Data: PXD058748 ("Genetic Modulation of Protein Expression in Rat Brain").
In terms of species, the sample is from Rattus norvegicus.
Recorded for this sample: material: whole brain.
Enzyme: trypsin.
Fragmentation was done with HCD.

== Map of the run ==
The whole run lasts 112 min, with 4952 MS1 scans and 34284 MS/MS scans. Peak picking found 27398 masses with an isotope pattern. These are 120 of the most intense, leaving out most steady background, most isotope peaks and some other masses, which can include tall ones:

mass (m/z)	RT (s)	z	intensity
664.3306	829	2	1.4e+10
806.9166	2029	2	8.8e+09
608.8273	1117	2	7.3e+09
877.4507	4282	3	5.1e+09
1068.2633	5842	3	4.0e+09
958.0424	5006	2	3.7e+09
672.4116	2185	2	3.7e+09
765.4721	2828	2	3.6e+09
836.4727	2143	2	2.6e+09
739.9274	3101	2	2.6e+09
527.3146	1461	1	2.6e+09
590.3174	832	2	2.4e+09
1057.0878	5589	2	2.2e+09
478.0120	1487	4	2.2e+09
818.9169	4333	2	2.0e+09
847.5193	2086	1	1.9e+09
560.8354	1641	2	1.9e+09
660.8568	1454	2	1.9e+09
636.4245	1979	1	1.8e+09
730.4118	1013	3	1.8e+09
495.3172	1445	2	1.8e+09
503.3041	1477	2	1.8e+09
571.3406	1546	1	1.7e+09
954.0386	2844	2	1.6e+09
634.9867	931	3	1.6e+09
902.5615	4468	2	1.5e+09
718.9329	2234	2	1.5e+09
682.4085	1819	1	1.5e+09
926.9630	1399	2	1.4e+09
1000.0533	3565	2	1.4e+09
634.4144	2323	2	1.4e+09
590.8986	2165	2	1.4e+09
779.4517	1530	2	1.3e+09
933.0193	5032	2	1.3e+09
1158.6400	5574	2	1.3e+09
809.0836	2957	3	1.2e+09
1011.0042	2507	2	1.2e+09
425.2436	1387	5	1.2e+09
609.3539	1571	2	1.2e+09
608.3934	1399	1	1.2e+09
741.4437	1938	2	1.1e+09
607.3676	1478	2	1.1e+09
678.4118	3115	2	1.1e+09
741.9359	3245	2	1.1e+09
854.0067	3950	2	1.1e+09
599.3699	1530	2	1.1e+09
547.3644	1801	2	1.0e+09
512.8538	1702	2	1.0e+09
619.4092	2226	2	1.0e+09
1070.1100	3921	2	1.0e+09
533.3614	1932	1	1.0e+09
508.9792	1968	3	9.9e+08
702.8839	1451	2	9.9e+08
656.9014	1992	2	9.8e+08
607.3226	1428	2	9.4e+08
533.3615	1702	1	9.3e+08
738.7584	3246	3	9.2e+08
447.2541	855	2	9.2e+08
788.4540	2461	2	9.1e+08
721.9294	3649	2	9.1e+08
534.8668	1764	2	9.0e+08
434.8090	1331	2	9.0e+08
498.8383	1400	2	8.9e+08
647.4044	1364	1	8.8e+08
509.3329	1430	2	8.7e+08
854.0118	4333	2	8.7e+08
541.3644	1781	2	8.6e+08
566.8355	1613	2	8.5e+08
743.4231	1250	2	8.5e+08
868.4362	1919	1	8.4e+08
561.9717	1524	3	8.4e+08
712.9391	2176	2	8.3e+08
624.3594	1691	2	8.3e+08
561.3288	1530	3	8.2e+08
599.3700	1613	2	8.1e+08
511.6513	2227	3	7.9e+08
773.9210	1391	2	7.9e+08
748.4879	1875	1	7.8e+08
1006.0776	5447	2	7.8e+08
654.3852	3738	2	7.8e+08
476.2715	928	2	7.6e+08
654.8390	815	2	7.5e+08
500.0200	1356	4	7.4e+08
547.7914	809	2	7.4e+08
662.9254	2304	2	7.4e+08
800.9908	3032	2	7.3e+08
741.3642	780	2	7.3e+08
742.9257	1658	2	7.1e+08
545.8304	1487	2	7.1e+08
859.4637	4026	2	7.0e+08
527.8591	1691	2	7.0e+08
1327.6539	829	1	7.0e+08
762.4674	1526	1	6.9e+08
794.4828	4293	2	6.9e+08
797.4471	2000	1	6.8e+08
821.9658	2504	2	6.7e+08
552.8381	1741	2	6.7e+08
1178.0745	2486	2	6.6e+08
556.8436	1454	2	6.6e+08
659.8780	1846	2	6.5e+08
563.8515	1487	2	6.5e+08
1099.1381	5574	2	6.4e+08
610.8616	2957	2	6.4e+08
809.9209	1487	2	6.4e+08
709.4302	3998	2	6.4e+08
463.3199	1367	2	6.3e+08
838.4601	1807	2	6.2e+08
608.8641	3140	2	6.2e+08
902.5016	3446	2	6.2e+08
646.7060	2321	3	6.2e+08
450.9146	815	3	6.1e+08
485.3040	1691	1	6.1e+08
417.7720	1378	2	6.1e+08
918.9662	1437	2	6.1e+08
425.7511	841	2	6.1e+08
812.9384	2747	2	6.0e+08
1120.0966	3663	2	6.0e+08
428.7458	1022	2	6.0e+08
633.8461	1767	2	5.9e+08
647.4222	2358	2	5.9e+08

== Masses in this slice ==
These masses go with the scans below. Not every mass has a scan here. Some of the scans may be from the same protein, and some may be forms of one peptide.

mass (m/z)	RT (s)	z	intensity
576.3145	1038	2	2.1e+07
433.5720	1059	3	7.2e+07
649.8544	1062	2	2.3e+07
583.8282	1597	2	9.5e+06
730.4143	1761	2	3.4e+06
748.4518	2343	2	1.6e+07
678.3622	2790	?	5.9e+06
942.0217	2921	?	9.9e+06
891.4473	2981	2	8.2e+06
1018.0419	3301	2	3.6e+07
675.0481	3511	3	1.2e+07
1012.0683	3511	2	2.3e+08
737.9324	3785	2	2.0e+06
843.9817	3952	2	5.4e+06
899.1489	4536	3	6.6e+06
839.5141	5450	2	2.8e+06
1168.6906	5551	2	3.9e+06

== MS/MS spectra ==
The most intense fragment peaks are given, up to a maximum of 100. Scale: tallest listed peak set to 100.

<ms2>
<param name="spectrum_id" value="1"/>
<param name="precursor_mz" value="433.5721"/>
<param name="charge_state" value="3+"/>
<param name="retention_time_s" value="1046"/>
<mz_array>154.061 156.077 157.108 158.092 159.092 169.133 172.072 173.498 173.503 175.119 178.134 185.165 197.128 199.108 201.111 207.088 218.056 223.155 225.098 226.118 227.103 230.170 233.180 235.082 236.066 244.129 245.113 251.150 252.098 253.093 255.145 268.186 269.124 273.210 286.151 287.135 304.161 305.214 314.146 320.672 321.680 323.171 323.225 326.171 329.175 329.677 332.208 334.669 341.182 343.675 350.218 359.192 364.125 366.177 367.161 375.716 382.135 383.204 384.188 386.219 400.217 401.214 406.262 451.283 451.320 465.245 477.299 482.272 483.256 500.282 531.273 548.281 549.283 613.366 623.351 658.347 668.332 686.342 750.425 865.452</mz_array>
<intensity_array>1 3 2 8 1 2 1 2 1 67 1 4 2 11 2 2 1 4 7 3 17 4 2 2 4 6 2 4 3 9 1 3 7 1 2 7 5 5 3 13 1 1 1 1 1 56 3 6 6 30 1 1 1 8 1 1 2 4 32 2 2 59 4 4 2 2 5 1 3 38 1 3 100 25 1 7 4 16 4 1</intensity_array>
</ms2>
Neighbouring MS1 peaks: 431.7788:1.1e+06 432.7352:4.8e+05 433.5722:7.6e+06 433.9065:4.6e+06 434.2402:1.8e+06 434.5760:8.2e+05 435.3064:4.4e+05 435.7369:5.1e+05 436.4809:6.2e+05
Interpreted peaks:
157.11,y1-H2O
158.09,y1-NH3
169.13,int(VP-CO)
175.12,y1
197.13,int(VP)
199.11,int(PE-CO)
201.11,y3++
223.16,int(HL-CO)
225.10,int(DH-CO)
227.10,int(PE)
251.15,int(HL)
253.09,int(DH)
286.15,y2-H2O
287.14,y2-NH3
304.16,y2
305.21,intact tag
326.17,int(VPE)
334.67,b3-H2O++
343.68,b3++
350.22,int(HLV)
366.18,int(DHL)
375.72,y6++
383.20,y3-H2O
384.19,y3-NH3
400.22,b4++
401.21,y3
406.26,a1
465.25,int(DHLV)
482.27,y4-H2O
483.26,y4-NH3
500.28,y4
531.27,b2-H2O
549.28,b2
613.37,y5
658.35,a3
668.33,b3-H2O
686.34,b3
750.43,y6
865.45,y7
Sequence: [+304.2071]-EDHLVPER
Certainty: 99%
Other candidates: nothing close
From: Inter-alpha-trypsin inhibitor heavy chain H3 (Itih3, Q63416)

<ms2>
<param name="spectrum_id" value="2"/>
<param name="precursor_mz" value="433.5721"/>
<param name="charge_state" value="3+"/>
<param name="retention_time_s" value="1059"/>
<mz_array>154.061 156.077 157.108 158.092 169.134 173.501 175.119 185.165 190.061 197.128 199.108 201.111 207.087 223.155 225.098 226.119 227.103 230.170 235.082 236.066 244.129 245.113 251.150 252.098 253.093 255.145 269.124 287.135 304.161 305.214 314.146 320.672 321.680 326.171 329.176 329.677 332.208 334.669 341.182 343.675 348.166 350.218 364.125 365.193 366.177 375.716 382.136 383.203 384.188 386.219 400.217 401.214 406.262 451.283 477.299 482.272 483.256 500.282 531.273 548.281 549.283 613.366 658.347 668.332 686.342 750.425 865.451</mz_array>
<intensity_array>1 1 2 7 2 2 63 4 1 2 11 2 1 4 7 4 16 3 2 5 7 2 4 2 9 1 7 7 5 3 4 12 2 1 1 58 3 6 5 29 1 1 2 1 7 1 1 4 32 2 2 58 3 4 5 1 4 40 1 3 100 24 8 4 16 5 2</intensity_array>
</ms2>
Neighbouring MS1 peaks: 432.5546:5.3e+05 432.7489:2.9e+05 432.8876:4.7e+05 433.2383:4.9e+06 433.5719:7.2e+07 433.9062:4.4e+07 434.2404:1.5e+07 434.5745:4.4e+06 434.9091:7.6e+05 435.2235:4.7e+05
The same precursor as scan 1 and at about the same time. Recurring here: scan 1's y2, y3, y3++, y4, y5, y6, y6++ and y7.
Interpreted peaks:
157.11,y1-H2O
158.09,y1-NH3
169.13,int(VP-CO)
175.12,y1
197.13,int(VP)
199.11,int(PE-CO)
201.11,y3++
223.16,int(HL-CO)
225.10,int(DH-CO)
227.10,int(PE)
251.15,int(HL)
253.09,int(DH)
287.14,y2-NH3
304.16,y2
305.21,intact tag
326.17,int(VPE)
334.67,b3-H2O++
343.68,b3++
350.22,int(HLV)
366.18,int(DHL)
375.72,y6++
383.20,y3-H2O
384.19,y3-NH3
400.22,b4++
401.21,y3
406.26,a1
482.27,y4-H2O
483.26,y4-NH3
500.28,y4
531.27,b2-H2O
549.28,b2
613.37,y5
658.35,a3
668.33,b3-H2O
686.34,b3
750.43,y6
865.45,y7
Sequence: [+304.2071]-EDHLVPER
Certainty: 99%
Other candidates: nothing close
From: Inter-alpha-trypsin inhibitor heavy chain H3 (Itih3, Q63416)

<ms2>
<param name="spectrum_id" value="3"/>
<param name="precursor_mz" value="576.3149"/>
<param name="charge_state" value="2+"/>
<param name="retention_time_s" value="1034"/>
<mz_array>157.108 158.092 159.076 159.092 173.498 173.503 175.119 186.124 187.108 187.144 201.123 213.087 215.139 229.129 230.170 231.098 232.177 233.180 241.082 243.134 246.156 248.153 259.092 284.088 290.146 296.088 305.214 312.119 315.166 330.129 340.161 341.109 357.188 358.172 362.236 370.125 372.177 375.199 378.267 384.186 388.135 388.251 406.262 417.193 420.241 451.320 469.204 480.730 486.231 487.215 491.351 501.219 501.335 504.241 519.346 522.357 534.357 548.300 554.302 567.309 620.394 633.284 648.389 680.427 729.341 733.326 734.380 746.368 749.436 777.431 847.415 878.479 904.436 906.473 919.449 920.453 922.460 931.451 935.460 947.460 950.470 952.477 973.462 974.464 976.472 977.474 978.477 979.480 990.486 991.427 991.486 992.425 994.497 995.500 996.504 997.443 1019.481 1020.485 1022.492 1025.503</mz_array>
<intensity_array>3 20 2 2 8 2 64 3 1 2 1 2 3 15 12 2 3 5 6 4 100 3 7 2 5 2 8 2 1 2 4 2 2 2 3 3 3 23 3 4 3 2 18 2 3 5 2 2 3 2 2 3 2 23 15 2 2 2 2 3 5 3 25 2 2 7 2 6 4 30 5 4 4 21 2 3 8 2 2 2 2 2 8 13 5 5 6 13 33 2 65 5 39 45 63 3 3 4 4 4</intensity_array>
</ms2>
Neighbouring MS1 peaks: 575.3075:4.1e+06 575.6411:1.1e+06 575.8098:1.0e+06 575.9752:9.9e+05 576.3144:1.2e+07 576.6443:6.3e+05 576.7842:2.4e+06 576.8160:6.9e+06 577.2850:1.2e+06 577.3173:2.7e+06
Interpreted peaks:
157.11,y1-H2O
158.09,y1-NH3
175.12,y1
215.14,int(LE-CO)
229.13,y2-NH3
231.10,int(EE-CO)
241.08,int(EE-H2O)
243.13,int(LE)
246.16,y2
259.09,int(EE)
305.21,intact tag
312.12,int(EEA-H2O)
330.13,int(EEA)
357.19,y3-H2O
358.17,y3-NH3
370.13,int(EEE-H2O)
372.18,int(LEE)
375.20,y3
378.27,a1
388.14,int(EEE)
406.26,b1
486.23,y4-H2O
487.22,y4-NH3
491.35,a2
501.22,int(LEEE)
501.34,b2-H2O
504.24,y4
519.35,b2
567.31,prec-H2O++
620.39,a3
633.28,y5
648.39,b3
729.34,y6-NH3
746.37,y6
749.44,a4
777.43,b4
878.48,a5
906.47,b5
Sequence: [+304.2071]-TLEEEAR
Certainty: 98%
Other candidates: nothing close
From: Myosin heavy chain 14 (Myh14, F1LNF0)

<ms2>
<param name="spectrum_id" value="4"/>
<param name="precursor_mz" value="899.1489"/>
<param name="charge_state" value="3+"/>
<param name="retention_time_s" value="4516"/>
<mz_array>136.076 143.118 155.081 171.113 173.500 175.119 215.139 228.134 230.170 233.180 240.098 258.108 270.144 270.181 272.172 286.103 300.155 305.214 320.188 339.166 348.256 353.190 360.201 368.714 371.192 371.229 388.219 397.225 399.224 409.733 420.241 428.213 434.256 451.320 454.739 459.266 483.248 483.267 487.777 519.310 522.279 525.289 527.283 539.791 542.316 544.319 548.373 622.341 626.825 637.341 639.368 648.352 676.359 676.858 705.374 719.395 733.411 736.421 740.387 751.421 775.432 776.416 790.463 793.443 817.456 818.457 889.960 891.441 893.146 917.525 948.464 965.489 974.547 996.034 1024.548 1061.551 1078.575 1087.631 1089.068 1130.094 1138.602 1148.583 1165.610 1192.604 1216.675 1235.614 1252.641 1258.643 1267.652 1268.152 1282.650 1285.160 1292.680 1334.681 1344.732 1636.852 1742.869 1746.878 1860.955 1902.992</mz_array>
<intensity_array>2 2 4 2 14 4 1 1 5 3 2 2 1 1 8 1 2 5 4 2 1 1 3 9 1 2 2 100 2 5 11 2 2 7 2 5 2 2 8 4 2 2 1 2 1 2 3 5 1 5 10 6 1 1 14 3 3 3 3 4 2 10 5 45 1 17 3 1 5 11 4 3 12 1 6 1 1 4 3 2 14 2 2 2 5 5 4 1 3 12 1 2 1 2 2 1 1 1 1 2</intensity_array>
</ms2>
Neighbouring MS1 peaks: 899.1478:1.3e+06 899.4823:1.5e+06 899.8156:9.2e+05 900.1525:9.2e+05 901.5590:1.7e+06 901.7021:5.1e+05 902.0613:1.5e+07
Interpreted peaks:
143.12,int(GI-CO)
155.08,int(GP)
171.11,int(GI)
175.12,y1
228.13,int(QV)
240.10,int(EQ-H2O)
258.11,int(EQ)
270.18,int(GIV)
272.17,y2
300.16,int(EGI)
305.21,intact tag
320.19,y6++
360.20,y7-NH3++
368.71,y7++
371.19,int(LEQ)
397.23,y8++
399.22,int(VEGI)
420.24,b1
428.21,int(GLEQ)
454.74,y9++
483.25,y10++
519.31,b2
525.29,y5-NH3
539.79,y11++
542.32,y5
622.34,y6-NH3
626.83,y13++
639.37,y6
648.35,b3
676.36,y14++
676.86,y14++ iso1
705.37,b4
719.40,y7-NH3
736.42,y7
740.39,y15++
776.42,y8-NH3
790.46,a5
793.44,y8
818.46,b5
889.96,y18++
891.44,y9-NH3
893.15,prec-H2O+++
917.53,b6
948.46,y10-NH3
965.49,y10
974.55,b7
996.03,y20++
1024.55,y21++
1061.55,y11-NH3
1078.58,y11
1087.63,b8
1089.07,y22++
1130.09,y23-NH3++
1138.60,y23++
1148.58,y12-NH3
1165.61,y12
1216.68,b9
1235.61,y13-NH3
1252.64,y13
1334.68,y14-NH3
1344.73,b10
1860.96,y19-NH3
1902.99,b16
Sequence: [+304.2071]-DVEGIVGLEQVSSLGDGPPGGRPR
Certainty: 99%
Other candidates: nothing close
From: Myosin heavy chain 14 (Myh14, F1LNF0)

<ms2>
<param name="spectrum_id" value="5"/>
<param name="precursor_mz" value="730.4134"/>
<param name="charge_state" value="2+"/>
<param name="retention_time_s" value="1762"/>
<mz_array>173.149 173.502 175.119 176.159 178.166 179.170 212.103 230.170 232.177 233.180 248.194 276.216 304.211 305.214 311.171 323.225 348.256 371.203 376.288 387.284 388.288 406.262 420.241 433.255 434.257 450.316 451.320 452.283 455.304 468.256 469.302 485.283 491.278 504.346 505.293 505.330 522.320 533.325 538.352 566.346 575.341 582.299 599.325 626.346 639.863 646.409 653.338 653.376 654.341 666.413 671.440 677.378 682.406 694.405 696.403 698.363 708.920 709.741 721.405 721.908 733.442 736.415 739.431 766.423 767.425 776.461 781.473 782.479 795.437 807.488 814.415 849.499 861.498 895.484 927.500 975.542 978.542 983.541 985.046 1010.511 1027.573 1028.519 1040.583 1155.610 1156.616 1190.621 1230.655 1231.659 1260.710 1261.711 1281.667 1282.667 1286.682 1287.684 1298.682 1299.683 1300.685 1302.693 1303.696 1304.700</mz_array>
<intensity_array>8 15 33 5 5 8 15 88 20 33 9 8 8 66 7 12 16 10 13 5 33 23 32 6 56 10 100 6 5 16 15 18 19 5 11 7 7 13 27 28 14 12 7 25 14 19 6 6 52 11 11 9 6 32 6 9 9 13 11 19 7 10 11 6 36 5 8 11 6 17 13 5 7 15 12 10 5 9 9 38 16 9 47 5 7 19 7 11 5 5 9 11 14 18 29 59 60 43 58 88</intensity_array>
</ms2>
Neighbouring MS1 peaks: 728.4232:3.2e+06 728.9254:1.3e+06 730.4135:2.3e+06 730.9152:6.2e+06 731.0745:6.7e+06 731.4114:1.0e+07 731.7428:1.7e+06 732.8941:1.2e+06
Interpreted peaks:
175.12,y1
305.21,intact tag
371.20,y3-NH3
420.24,b1
468.26,y4-NH3
485.28,y4
505.33,a2
533.33,b2
582.30,y5-NH3
599.33,y5
646.41,b3
721.41,prec-H2O++
721.91,prec-H2O++ iso1
733.44,b4
814.42,y7
861.50,b5
927.50,y8
975.54,b6
1040.58,y9
Sequence: [+304.2071]-DIISQNPNVR
Certainty: 99%
Other candidates: nothing close
From: Katanin p60 ATPase-containing subunit A1 (Katna1, Q6E0V2)

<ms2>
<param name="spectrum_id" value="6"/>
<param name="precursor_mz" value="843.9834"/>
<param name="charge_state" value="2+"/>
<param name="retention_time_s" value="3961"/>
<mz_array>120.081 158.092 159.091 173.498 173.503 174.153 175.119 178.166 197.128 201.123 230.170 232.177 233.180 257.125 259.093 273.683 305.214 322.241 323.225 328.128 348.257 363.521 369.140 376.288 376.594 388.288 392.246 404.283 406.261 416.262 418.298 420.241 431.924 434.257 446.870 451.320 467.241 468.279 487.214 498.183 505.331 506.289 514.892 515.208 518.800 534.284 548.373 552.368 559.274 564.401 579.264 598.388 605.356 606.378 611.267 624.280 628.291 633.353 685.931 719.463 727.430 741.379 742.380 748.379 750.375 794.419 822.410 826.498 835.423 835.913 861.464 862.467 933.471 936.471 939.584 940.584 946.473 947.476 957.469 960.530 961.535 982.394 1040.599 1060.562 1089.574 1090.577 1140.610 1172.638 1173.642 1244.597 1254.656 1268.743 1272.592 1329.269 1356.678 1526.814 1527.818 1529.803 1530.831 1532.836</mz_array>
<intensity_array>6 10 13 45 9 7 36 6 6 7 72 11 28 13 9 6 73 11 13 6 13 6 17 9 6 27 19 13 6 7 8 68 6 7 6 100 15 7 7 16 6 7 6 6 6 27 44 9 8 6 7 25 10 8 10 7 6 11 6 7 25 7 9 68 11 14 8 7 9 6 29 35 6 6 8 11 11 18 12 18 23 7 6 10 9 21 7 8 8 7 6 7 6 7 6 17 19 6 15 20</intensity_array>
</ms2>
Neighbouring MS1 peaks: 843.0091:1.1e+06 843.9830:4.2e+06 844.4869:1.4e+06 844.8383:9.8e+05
Interpreted peaks:
120.08,immonium F
305.21,intact tag
392.25,a1
420.24,b1
451.32,y1
506.29,a2
518.80,y6-H2O++
534.28,b2
598.39,y2
605.36,a3
633.35,b3
727.43,y3
748.38,b4
826.50,y4
861.46,b5
939.58,y5
960.53,b6
1089.57,b7
Sequence: [+304.2071]-DNVDLVEFK[+304.2071]
Certainty: 99%
Other candidates: nothing close
From: Arylamine N-acetyltransferase 1 (Nat1, P50297)

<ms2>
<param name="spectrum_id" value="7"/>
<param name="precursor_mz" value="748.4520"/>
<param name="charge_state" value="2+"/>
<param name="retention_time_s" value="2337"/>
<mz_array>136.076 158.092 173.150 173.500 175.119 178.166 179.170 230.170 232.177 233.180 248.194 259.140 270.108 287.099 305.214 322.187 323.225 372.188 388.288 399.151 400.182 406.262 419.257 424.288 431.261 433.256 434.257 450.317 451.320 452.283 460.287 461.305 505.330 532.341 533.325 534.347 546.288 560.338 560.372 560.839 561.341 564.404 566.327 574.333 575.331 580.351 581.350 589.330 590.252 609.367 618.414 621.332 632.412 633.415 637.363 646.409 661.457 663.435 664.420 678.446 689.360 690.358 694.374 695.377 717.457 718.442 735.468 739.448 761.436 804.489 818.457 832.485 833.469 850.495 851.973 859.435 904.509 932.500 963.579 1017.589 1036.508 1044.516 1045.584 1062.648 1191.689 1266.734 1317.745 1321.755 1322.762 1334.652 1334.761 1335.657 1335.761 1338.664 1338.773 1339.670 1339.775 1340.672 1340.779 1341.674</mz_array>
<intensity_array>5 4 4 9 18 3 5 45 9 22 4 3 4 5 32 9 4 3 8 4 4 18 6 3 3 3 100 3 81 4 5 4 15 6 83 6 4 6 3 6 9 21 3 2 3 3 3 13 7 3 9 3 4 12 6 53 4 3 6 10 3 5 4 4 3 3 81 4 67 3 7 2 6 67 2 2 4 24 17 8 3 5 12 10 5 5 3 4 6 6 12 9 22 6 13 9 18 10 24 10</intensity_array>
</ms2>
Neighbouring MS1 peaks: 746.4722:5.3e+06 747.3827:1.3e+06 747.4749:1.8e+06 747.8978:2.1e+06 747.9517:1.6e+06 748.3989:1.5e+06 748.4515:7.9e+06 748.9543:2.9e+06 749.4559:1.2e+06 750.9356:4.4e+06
Interpreted peaks:
305.21,intact tag
400.18,int(VEGN)
451.32,y1
505.33,a2
533.33,b2
564.40,y2
678.45,y3
717.46,y4-H2O
718.44,y4-NH3
735.47,y4
739.45,prec-H2O++
761.44,b4
818.46,b5
904.51,a6
932.50,b6
963.58,y6
1017.59,a7
1045.58,b7
Sequence: [+304.2071]-DIVEGNLK[+304.2071]
Certainty: 50%
Other candidates: nothing close
From: Dixin (Dixdc1, Q2VUH7), if the peptide is right

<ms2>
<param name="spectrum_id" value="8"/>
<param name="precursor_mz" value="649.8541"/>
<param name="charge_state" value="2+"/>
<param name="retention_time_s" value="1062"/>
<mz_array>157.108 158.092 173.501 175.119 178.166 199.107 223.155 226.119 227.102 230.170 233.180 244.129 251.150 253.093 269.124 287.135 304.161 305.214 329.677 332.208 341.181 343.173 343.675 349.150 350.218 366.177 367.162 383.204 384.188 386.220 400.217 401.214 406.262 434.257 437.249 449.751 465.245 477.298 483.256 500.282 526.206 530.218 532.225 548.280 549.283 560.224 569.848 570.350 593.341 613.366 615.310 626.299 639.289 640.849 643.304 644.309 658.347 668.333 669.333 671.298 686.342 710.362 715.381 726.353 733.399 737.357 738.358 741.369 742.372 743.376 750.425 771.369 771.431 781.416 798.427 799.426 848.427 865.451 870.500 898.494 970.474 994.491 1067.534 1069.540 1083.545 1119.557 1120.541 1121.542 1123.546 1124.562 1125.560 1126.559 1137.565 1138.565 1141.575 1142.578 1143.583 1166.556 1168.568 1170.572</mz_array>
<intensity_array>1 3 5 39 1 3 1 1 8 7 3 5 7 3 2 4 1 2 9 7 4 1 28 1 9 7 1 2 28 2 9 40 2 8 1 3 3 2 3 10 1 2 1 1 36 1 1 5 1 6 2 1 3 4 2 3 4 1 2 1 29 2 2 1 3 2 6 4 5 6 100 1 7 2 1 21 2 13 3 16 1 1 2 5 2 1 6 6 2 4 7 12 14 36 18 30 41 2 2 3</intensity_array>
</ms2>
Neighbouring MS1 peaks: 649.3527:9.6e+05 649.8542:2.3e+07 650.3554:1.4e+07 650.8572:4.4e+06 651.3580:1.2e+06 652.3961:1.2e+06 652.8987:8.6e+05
Same neutral mass as scan 1, in a different charge state and at about the same time. The peaks in common include scan 1's b4++, y1, y2, y3, y4, y5, y6 and y7.
Interpreted peaks:
157.11,y1-H2O
158.09,y1-NH3
175.12,y1
199.11,int(PE-CO)
223.16,int(HL-CO)
227.10,int(PE)
251.15,int(HL)
253.09,int(DH)
287.14,y2-NH3
304.16,y2
305.21,intact tag
350.22,int(HLV)
366.18,int(DHL)
383.20,y3-H2O
384.19,y3-NH3
400.22,b4++
401.21,y3
406.26,a1
434.26,b1
449.75,b5++
465.25,int(DHLV)
483.26,y4-NH3
500.28,y4
549.28,b2
613.37,y5
640.85,prec-H2O++
658.35,a3
668.33,b3-H2O
686.34,b3
733.40,y6-NH3
750.43,y6
771.43,a4
781.42,b4-H2O
799.43,b4
848.43,y7-NH3
865.45,y7
870.50,a5
898.49,b5
Sequence: [+304.2071]-EDHLVPER
Certainty: 99%
Other candidates: nothing close
From: Inter-alpha-trypsin inhibitor heavy chain H3 (Itih3, Q63416)

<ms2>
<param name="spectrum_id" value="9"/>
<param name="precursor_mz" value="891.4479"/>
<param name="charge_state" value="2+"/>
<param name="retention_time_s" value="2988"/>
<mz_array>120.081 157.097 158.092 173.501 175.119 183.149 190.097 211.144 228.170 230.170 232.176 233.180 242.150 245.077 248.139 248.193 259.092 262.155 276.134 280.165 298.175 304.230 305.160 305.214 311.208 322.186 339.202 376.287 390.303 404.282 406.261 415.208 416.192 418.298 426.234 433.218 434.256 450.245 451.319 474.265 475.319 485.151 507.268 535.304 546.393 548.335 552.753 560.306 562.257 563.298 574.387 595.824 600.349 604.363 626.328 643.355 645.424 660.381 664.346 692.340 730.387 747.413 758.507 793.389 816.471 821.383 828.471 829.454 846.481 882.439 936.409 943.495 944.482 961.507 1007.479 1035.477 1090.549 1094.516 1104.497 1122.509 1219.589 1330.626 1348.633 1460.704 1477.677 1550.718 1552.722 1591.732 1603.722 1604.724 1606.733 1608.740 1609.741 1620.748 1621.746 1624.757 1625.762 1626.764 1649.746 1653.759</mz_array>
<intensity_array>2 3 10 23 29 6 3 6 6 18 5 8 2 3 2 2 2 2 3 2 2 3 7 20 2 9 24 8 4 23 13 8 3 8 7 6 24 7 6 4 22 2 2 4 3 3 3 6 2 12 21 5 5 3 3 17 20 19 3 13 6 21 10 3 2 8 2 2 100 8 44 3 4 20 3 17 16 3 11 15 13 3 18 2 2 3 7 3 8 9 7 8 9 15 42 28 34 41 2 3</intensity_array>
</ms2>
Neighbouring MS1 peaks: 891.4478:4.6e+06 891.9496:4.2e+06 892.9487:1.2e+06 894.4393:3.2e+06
Interpreted peaks:
120.08,immonium F
158.09,y1-NH3
175.12,y1
183.15,int(PL-CO)
211.14,int(PL)
242.15,int(LQ)
245.08,int(ED)
248.14,int(QF-CO)
259.09,int(EE)
276.13,int(QF)
280.17,int(SPL-H2O)
298.18,int(SPL)
305.16,y2-NH3
305.21,intact tag
322.19,y2
339.20,int(PLQ)
406.26,a1
426.23,int(SPLQ)
433.22,y3-NH3
434.26,b1
450.25,y3
535.30,a2
563.30,b2
643.36,y5-NH3
660.38,y5
664.35,a3
692.34,b3
730.39,y6-NH3
747.41,y6
793.39,a4
821.38,b4
828.47,y7-H2O
829.45,y7-NH3
846.48,y7
882.44,prec-H2O++
936.41,b5
943.50,y8-H2O
944.48,y8-NH3
961.51,y8
1007.48,a6
1035.48,b6
1090.55,y9
1094.52,a7
1104.50,b7-H2O
1122.51,b7
1330.63,y11-H2O
1348.63,y11
1460.70,b10
Sequence: [+304.2071]-EEEEDVSPLQFR
Certainty: 99%
Other candidates: nothing close
From: Elongator complex protein 1 (Elp1, Q8VHU4)

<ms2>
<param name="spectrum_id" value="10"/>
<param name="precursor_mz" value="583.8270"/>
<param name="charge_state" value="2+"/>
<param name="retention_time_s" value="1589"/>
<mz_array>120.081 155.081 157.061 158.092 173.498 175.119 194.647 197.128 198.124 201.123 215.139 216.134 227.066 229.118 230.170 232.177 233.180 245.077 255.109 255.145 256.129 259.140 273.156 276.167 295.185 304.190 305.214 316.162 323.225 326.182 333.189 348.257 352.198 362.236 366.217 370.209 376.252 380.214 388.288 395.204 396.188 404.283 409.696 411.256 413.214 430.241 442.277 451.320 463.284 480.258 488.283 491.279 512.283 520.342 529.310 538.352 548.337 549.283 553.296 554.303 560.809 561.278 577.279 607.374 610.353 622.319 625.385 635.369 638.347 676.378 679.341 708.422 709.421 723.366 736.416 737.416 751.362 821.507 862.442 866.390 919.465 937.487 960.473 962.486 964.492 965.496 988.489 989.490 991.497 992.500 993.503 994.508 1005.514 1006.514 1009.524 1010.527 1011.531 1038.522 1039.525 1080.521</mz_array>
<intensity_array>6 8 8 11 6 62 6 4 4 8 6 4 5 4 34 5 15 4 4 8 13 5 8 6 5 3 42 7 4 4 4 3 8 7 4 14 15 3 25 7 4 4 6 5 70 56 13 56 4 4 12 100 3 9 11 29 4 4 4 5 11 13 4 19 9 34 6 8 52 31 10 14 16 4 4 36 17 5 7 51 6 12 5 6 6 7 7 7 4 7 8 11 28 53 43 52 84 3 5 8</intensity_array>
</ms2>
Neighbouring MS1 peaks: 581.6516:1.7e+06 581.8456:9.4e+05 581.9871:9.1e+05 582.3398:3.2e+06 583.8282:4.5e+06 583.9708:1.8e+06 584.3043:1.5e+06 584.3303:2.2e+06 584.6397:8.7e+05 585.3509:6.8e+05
Interpreted peaks:
120.08,immonium F
158.09,y1-NH3
175.12,y1
256.13,int(PGT)
259.14,y2-NH3
276.17,y2
305.21,intact tag
316.16,y3-NH3
333.19,y3
362.24,b1
413.21,y4-NH3
430.24,y4
463.28,a2
491.28,b2
512.28,y5-NH3
529.31,y5
610.35,a3
638.35,b3
676.38,y6
709.42,a4
737.42,b4
Sequence: [+304.2071]-GEFVPGTR
Certainty: 99%
Other candidates: nothing close
From: RNA-binding protein Nova-1 (Nova1, Q80WA4)

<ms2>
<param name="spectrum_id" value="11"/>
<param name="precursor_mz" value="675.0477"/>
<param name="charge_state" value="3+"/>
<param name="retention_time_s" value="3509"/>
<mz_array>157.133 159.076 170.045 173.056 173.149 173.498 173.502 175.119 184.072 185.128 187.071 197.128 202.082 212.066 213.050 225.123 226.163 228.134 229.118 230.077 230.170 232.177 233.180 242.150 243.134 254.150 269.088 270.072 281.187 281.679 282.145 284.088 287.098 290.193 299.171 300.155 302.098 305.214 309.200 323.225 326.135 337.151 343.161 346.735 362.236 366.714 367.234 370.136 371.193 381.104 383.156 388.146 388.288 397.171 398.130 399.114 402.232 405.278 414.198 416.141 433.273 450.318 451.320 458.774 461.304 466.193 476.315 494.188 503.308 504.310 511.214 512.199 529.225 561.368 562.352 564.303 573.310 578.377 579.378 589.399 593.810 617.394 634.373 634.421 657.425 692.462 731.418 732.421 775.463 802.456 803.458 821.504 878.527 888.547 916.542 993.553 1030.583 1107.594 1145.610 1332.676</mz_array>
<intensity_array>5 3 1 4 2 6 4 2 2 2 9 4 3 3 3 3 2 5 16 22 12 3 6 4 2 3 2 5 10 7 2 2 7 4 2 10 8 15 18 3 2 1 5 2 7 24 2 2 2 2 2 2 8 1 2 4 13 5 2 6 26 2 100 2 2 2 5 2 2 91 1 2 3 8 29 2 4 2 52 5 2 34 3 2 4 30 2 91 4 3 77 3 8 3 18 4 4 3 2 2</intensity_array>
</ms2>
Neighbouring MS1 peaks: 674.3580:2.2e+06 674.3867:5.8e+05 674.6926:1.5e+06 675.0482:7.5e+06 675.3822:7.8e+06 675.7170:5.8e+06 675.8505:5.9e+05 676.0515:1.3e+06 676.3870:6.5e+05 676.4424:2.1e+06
Interpreted peaks:
157.13,int(AI-CO)
159.08,int(DA-CO)
173.06,int(DG)
185.13,int(AI)
187.07,int(DA)
202.08,int(ND-CO)
225.12,int(EL-H2O)
226.16,y1++
228.13,int(LN)
229.12,int(ID)
230.08,int(ND)
242.15,int(LQ)
243.13,int(EL)
281.68,y2-NH3++
284.09,int(DGE-H2O)
287.10,int(NDG)
290.19,y2++
299.17,int(ALN)
300.16,int(AID)
302.10,int(DGE)
305.21,intact tag
343.16,int(LND)
346.74,y3++
362.24,b1
371.19,int(ELQ)
405.28,a2
414.20,int(DALN)
416.14,int(NDGE)
433.27,b2
451.32,y1
476.32,a3
504.31,b3
561.37,y2-H2O
562.35,y2-NH3
579.38,y2
589.40,a4
617.39,b4
692.46,y3
732.42,b5
775.46,a6
803.46,b6
821.50,y4
878.53,y5
888.55,a7
916.54,b7
993.55,y6
1030.58,b8
1107.59,y7
1145.61,b9
Sequence: [+304.2071]-GAAIDALNDGELQK[+304.2071]
Certainty: 99%
Other candidates: nothing close
From: Hsc70-interacting protein (St13, P50503)

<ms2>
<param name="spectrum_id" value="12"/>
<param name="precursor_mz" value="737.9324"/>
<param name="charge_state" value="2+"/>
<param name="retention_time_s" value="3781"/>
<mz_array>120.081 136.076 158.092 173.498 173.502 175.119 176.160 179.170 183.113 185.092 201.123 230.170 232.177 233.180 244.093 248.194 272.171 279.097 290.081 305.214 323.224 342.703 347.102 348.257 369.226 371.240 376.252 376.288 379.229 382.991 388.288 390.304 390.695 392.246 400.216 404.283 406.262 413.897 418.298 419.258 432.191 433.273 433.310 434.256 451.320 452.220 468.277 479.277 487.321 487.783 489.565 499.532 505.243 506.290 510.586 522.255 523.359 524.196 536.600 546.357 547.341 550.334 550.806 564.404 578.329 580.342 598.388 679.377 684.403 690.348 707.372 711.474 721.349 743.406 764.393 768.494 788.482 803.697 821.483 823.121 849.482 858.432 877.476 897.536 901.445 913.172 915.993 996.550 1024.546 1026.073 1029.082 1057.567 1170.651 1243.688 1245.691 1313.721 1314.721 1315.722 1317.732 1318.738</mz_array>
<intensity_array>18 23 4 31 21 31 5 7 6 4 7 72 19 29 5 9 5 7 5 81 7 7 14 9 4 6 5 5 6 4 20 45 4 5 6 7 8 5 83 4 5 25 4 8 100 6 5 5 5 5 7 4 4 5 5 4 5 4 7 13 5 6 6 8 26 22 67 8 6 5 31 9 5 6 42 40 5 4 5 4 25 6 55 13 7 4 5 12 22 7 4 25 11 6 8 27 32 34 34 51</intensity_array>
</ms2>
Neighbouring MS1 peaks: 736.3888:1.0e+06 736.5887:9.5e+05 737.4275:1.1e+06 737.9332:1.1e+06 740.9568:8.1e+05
Interpreted peaks:
120.08,immonium F
305.21,intact tag
347.10,int(C[+57.0215]EG)
390.30,a1
418.30,b1
433.31,y1-H2O
451.32,y1
550.33,a2
578.33,b2
598.39,y2
679.38,a3
707.37,b3
711.47,y3
764.39,b4
768.49,y4
849.48,a5
877.48,b5
897.54,y5
996.55,a6
1024.55,b6
1057.57,y6
Sequence: [+304.2071]-LC[+57.0215]EGIFK[+304.2071]
Certainty: 99%
Other candidates: nothing close
From: Chaperone Ric-8B (Ric8b, Q80ZG0)

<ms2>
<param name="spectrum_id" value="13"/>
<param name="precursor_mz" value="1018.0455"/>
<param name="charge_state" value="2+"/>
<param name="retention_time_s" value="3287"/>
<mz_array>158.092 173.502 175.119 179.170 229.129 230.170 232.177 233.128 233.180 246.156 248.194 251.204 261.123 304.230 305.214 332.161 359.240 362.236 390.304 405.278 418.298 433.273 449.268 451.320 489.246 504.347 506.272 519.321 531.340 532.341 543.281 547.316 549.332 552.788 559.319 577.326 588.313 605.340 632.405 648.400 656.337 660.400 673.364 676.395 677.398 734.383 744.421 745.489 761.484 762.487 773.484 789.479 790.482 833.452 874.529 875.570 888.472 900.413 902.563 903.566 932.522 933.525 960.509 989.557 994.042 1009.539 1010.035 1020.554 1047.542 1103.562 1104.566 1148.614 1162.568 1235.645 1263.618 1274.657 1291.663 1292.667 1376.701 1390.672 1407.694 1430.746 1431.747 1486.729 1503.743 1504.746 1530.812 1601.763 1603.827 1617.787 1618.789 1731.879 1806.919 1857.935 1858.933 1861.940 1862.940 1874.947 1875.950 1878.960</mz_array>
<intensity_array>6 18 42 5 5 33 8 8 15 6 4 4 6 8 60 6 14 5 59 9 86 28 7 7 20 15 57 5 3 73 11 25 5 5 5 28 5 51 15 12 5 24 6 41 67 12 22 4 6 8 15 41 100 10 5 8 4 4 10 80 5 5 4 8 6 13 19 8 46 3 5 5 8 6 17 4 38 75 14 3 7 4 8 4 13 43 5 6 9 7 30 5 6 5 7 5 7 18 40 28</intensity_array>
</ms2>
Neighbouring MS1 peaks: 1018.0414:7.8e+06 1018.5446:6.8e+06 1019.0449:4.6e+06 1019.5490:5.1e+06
Interpreted peaks:
158.09,y1-NH3
175.12,y1
229.13,y2-NH3
246.16,y2
305.21,intact tag
332.16,int(PYA)
390.30,a1
418.30,b1
489.25,y4-NH3
504.35,a2
506.27,y4
532.34,b2
588.31,y5-NH3
605.34,y5
734.38,y6
744.42,b4
833.45,y7
888.47,b6
932.52,y8
933.53,y8 iso1
1103.56,b8
1104.57,b8 iso1
1291.66,y12
1430.75,b11
1486.73,y14-NH3
1503.74,y14
1617.79,y15
Sequence: [+304.2071]-INPDGSQSVVEVPYAR
Certainty: 99%
Other candidates: nothing close
From: Canopy FGF signaling regulator 2 (Cnpy2, F7F9V5)

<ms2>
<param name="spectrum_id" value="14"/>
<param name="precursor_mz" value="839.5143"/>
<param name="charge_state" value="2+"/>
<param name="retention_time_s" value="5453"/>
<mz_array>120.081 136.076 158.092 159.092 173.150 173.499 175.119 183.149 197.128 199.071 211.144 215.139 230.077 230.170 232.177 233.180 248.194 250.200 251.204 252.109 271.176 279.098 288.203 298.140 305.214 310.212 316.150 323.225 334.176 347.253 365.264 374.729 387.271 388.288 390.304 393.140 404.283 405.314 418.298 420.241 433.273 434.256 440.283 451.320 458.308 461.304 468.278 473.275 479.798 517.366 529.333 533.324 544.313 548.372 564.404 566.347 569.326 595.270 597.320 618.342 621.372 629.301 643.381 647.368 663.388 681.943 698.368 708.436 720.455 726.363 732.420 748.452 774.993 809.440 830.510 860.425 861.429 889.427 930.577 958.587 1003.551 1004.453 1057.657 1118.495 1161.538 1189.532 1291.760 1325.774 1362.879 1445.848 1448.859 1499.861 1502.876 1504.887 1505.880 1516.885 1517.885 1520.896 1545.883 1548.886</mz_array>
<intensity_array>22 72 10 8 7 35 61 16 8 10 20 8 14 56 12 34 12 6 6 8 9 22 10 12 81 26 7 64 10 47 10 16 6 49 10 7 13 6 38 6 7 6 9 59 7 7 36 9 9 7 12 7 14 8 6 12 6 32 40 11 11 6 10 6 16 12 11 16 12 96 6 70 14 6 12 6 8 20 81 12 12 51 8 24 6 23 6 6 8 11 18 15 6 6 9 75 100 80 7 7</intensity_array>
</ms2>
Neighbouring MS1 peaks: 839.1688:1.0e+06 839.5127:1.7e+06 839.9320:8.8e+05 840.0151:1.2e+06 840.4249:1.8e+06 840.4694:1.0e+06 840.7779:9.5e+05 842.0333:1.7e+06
Interpreted peaks:
136.08,immonium Y
158.09,y1-NH3
175.12,y1
199.07,b2-H2O
271.18,y2-NH3
288.20,y2
298.14,b3-H2O
305.21,intact tag
310.21,int(PLV)
316.15,b3
334.18,int(VYA)
387.27,y3
458.31,y4
473.28,int(PLVY)
479.80,b6++
529.33,b7++
544.31,int(PLVYA)
621.37,y5
643.38,int(PLVYAV)
681.94,y9++
720.46,a4
748.45,b4
774.99,y11++
830.51,prec-H2O++
930.58,y8
958.59,b6
1057.66,b7
1291.76,b9
1362.88,y9
Sequence: [+42.0106]-SSVK[+304.2071]PLVYAVIR
Certainty: 99%
Other candidates: nothing close
From: Small glutamine-rich tetratricopeptide repeat-containing protein beta (Sgtb, Q80W98)

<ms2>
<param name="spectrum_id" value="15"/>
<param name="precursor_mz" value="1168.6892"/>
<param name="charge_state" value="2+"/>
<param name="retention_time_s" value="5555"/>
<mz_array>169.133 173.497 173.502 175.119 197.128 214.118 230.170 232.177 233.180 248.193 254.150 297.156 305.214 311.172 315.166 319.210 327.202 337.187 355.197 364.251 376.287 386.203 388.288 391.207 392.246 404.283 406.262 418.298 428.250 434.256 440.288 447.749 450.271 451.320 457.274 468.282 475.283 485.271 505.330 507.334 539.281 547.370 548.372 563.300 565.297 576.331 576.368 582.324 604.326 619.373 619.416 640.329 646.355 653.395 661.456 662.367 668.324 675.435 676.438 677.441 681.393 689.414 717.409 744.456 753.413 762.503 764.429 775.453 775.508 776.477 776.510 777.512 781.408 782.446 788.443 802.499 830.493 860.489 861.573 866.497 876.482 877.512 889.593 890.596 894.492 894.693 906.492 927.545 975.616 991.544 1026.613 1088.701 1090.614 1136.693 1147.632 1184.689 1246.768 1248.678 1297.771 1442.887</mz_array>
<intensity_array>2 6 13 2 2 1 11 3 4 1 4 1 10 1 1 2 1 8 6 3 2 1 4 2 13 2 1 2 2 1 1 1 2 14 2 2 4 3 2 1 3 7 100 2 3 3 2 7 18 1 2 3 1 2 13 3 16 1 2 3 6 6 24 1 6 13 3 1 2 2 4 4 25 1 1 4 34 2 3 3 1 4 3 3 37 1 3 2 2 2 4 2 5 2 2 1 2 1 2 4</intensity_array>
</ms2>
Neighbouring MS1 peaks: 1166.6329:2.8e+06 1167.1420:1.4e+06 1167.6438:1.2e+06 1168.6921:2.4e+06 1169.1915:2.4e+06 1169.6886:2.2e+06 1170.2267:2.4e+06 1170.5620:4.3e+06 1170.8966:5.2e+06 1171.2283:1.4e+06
Interpreted peaks:
169.13,int(PV-CO)
197.13,int(PV)
214.12,int(NV)
254.15,int(PVG)
297.16,int(NVT-H2O)
305.21,intact tag
315.17,int(NVT)
327.20,int(LNV)
355.20,int(PVGT)
364.25,a1
386.20,int(GTLN)
392.25,b1
428.25,int(TLNV)
451.32,y1
468.28,int(PVGTL)
475.28,b2-CH4SO
539.28,b2
548.37,y2
582.32,int(PVGTLN)
604.33,b3-CH4SO
640.33,a3
661.46,y3
668.32,b3
717.41,b4-CH4SO
753.41,a4
762.50,y4
781.41,b4
830.49,b5-CH4SO
861.57,y5
866.50,a5
876.48,b5-H2O
894.49,b5
927.55,b6-CH4SO
975.62,y6
991.54,b6
1026.61,b7-CH4SO
1088.70,y7
1090.61,b7
1136.69,prec-CH4SO++
1147.63,b8
1184.69,b9-CH4SO
1246.77,y9
1248.68,b9
1297.77,b10-CH4SO
1442.89,y11
Sequence: [+304.2071]-SM[+15.9949]EILPVGTLNVTLPK[+304.2071]
Certainty: 99%
Other candidates: nothing close
From: Oxysterol-binding protein (Osbpl6, A6HMH4)

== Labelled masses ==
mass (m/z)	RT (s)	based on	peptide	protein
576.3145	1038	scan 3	[+304.2071]-TLEEEAR	Myh14
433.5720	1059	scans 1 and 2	[+304.2071]-EDHLVPER	Itih3
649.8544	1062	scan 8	[+304.2071]-EDHLVPER	Itih3
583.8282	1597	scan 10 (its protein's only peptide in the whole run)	[+304.2071]-GEFVPGTR	Nova1 (rests on one peptide)
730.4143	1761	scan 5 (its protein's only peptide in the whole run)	[+304.2071]-DIISQNPNVR	Katna1 (rests on one peptide)
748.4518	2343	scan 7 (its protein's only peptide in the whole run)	[+304.2071]-DIVEGNLK[+304.2071] (uncertain)	Dixdc1, if the peptide is right (rests on one peptide)
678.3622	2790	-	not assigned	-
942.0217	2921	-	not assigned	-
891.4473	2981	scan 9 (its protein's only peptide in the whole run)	[+304.2071]-EEEEDVSPLQFR	Elp1 (rests on one peptide)
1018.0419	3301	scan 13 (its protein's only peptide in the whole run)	[+304.2071]-INPDGSQSVVEVPYAR	Cnpy2 (rests on one peptide)
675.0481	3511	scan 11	[+304.2071]-GAAIDALNDGELQK[+304.2071]	St13
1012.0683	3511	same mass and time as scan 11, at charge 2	[+304.2071]-GAAIDALNDGELQK[+304.2071]	St13
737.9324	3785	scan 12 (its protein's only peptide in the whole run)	[+304.2071]-LC[+57.0215]EGIFK[+304.2071]	Ric8b (rests on one peptide)
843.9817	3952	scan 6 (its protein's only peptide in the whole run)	[+304.2071]-DNVDLVEFK[+304.2071]	Nat1 (rests on one peptide)
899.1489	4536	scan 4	[+304.2071]-DVEGIVGLEQVSSLGDGPPGGRPR	Myh14
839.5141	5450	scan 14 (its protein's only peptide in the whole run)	[+42.0106]-SSVK[+304.2071]PLVYAVIR	Sgtb (rests on one peptide)
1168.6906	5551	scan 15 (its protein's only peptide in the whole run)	[+304.2071]-SM[+15.9949]EILPVGTLNVTLPK[+304.2071]	Osbpl6 (rests on one peptide)

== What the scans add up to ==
- Scans 3 and 4: 2 peptides of Myosin heavy chain 14 (Myh14, F1LNF0). These scans cover residues 657-680 and 1216-1222 of its 2013 residues.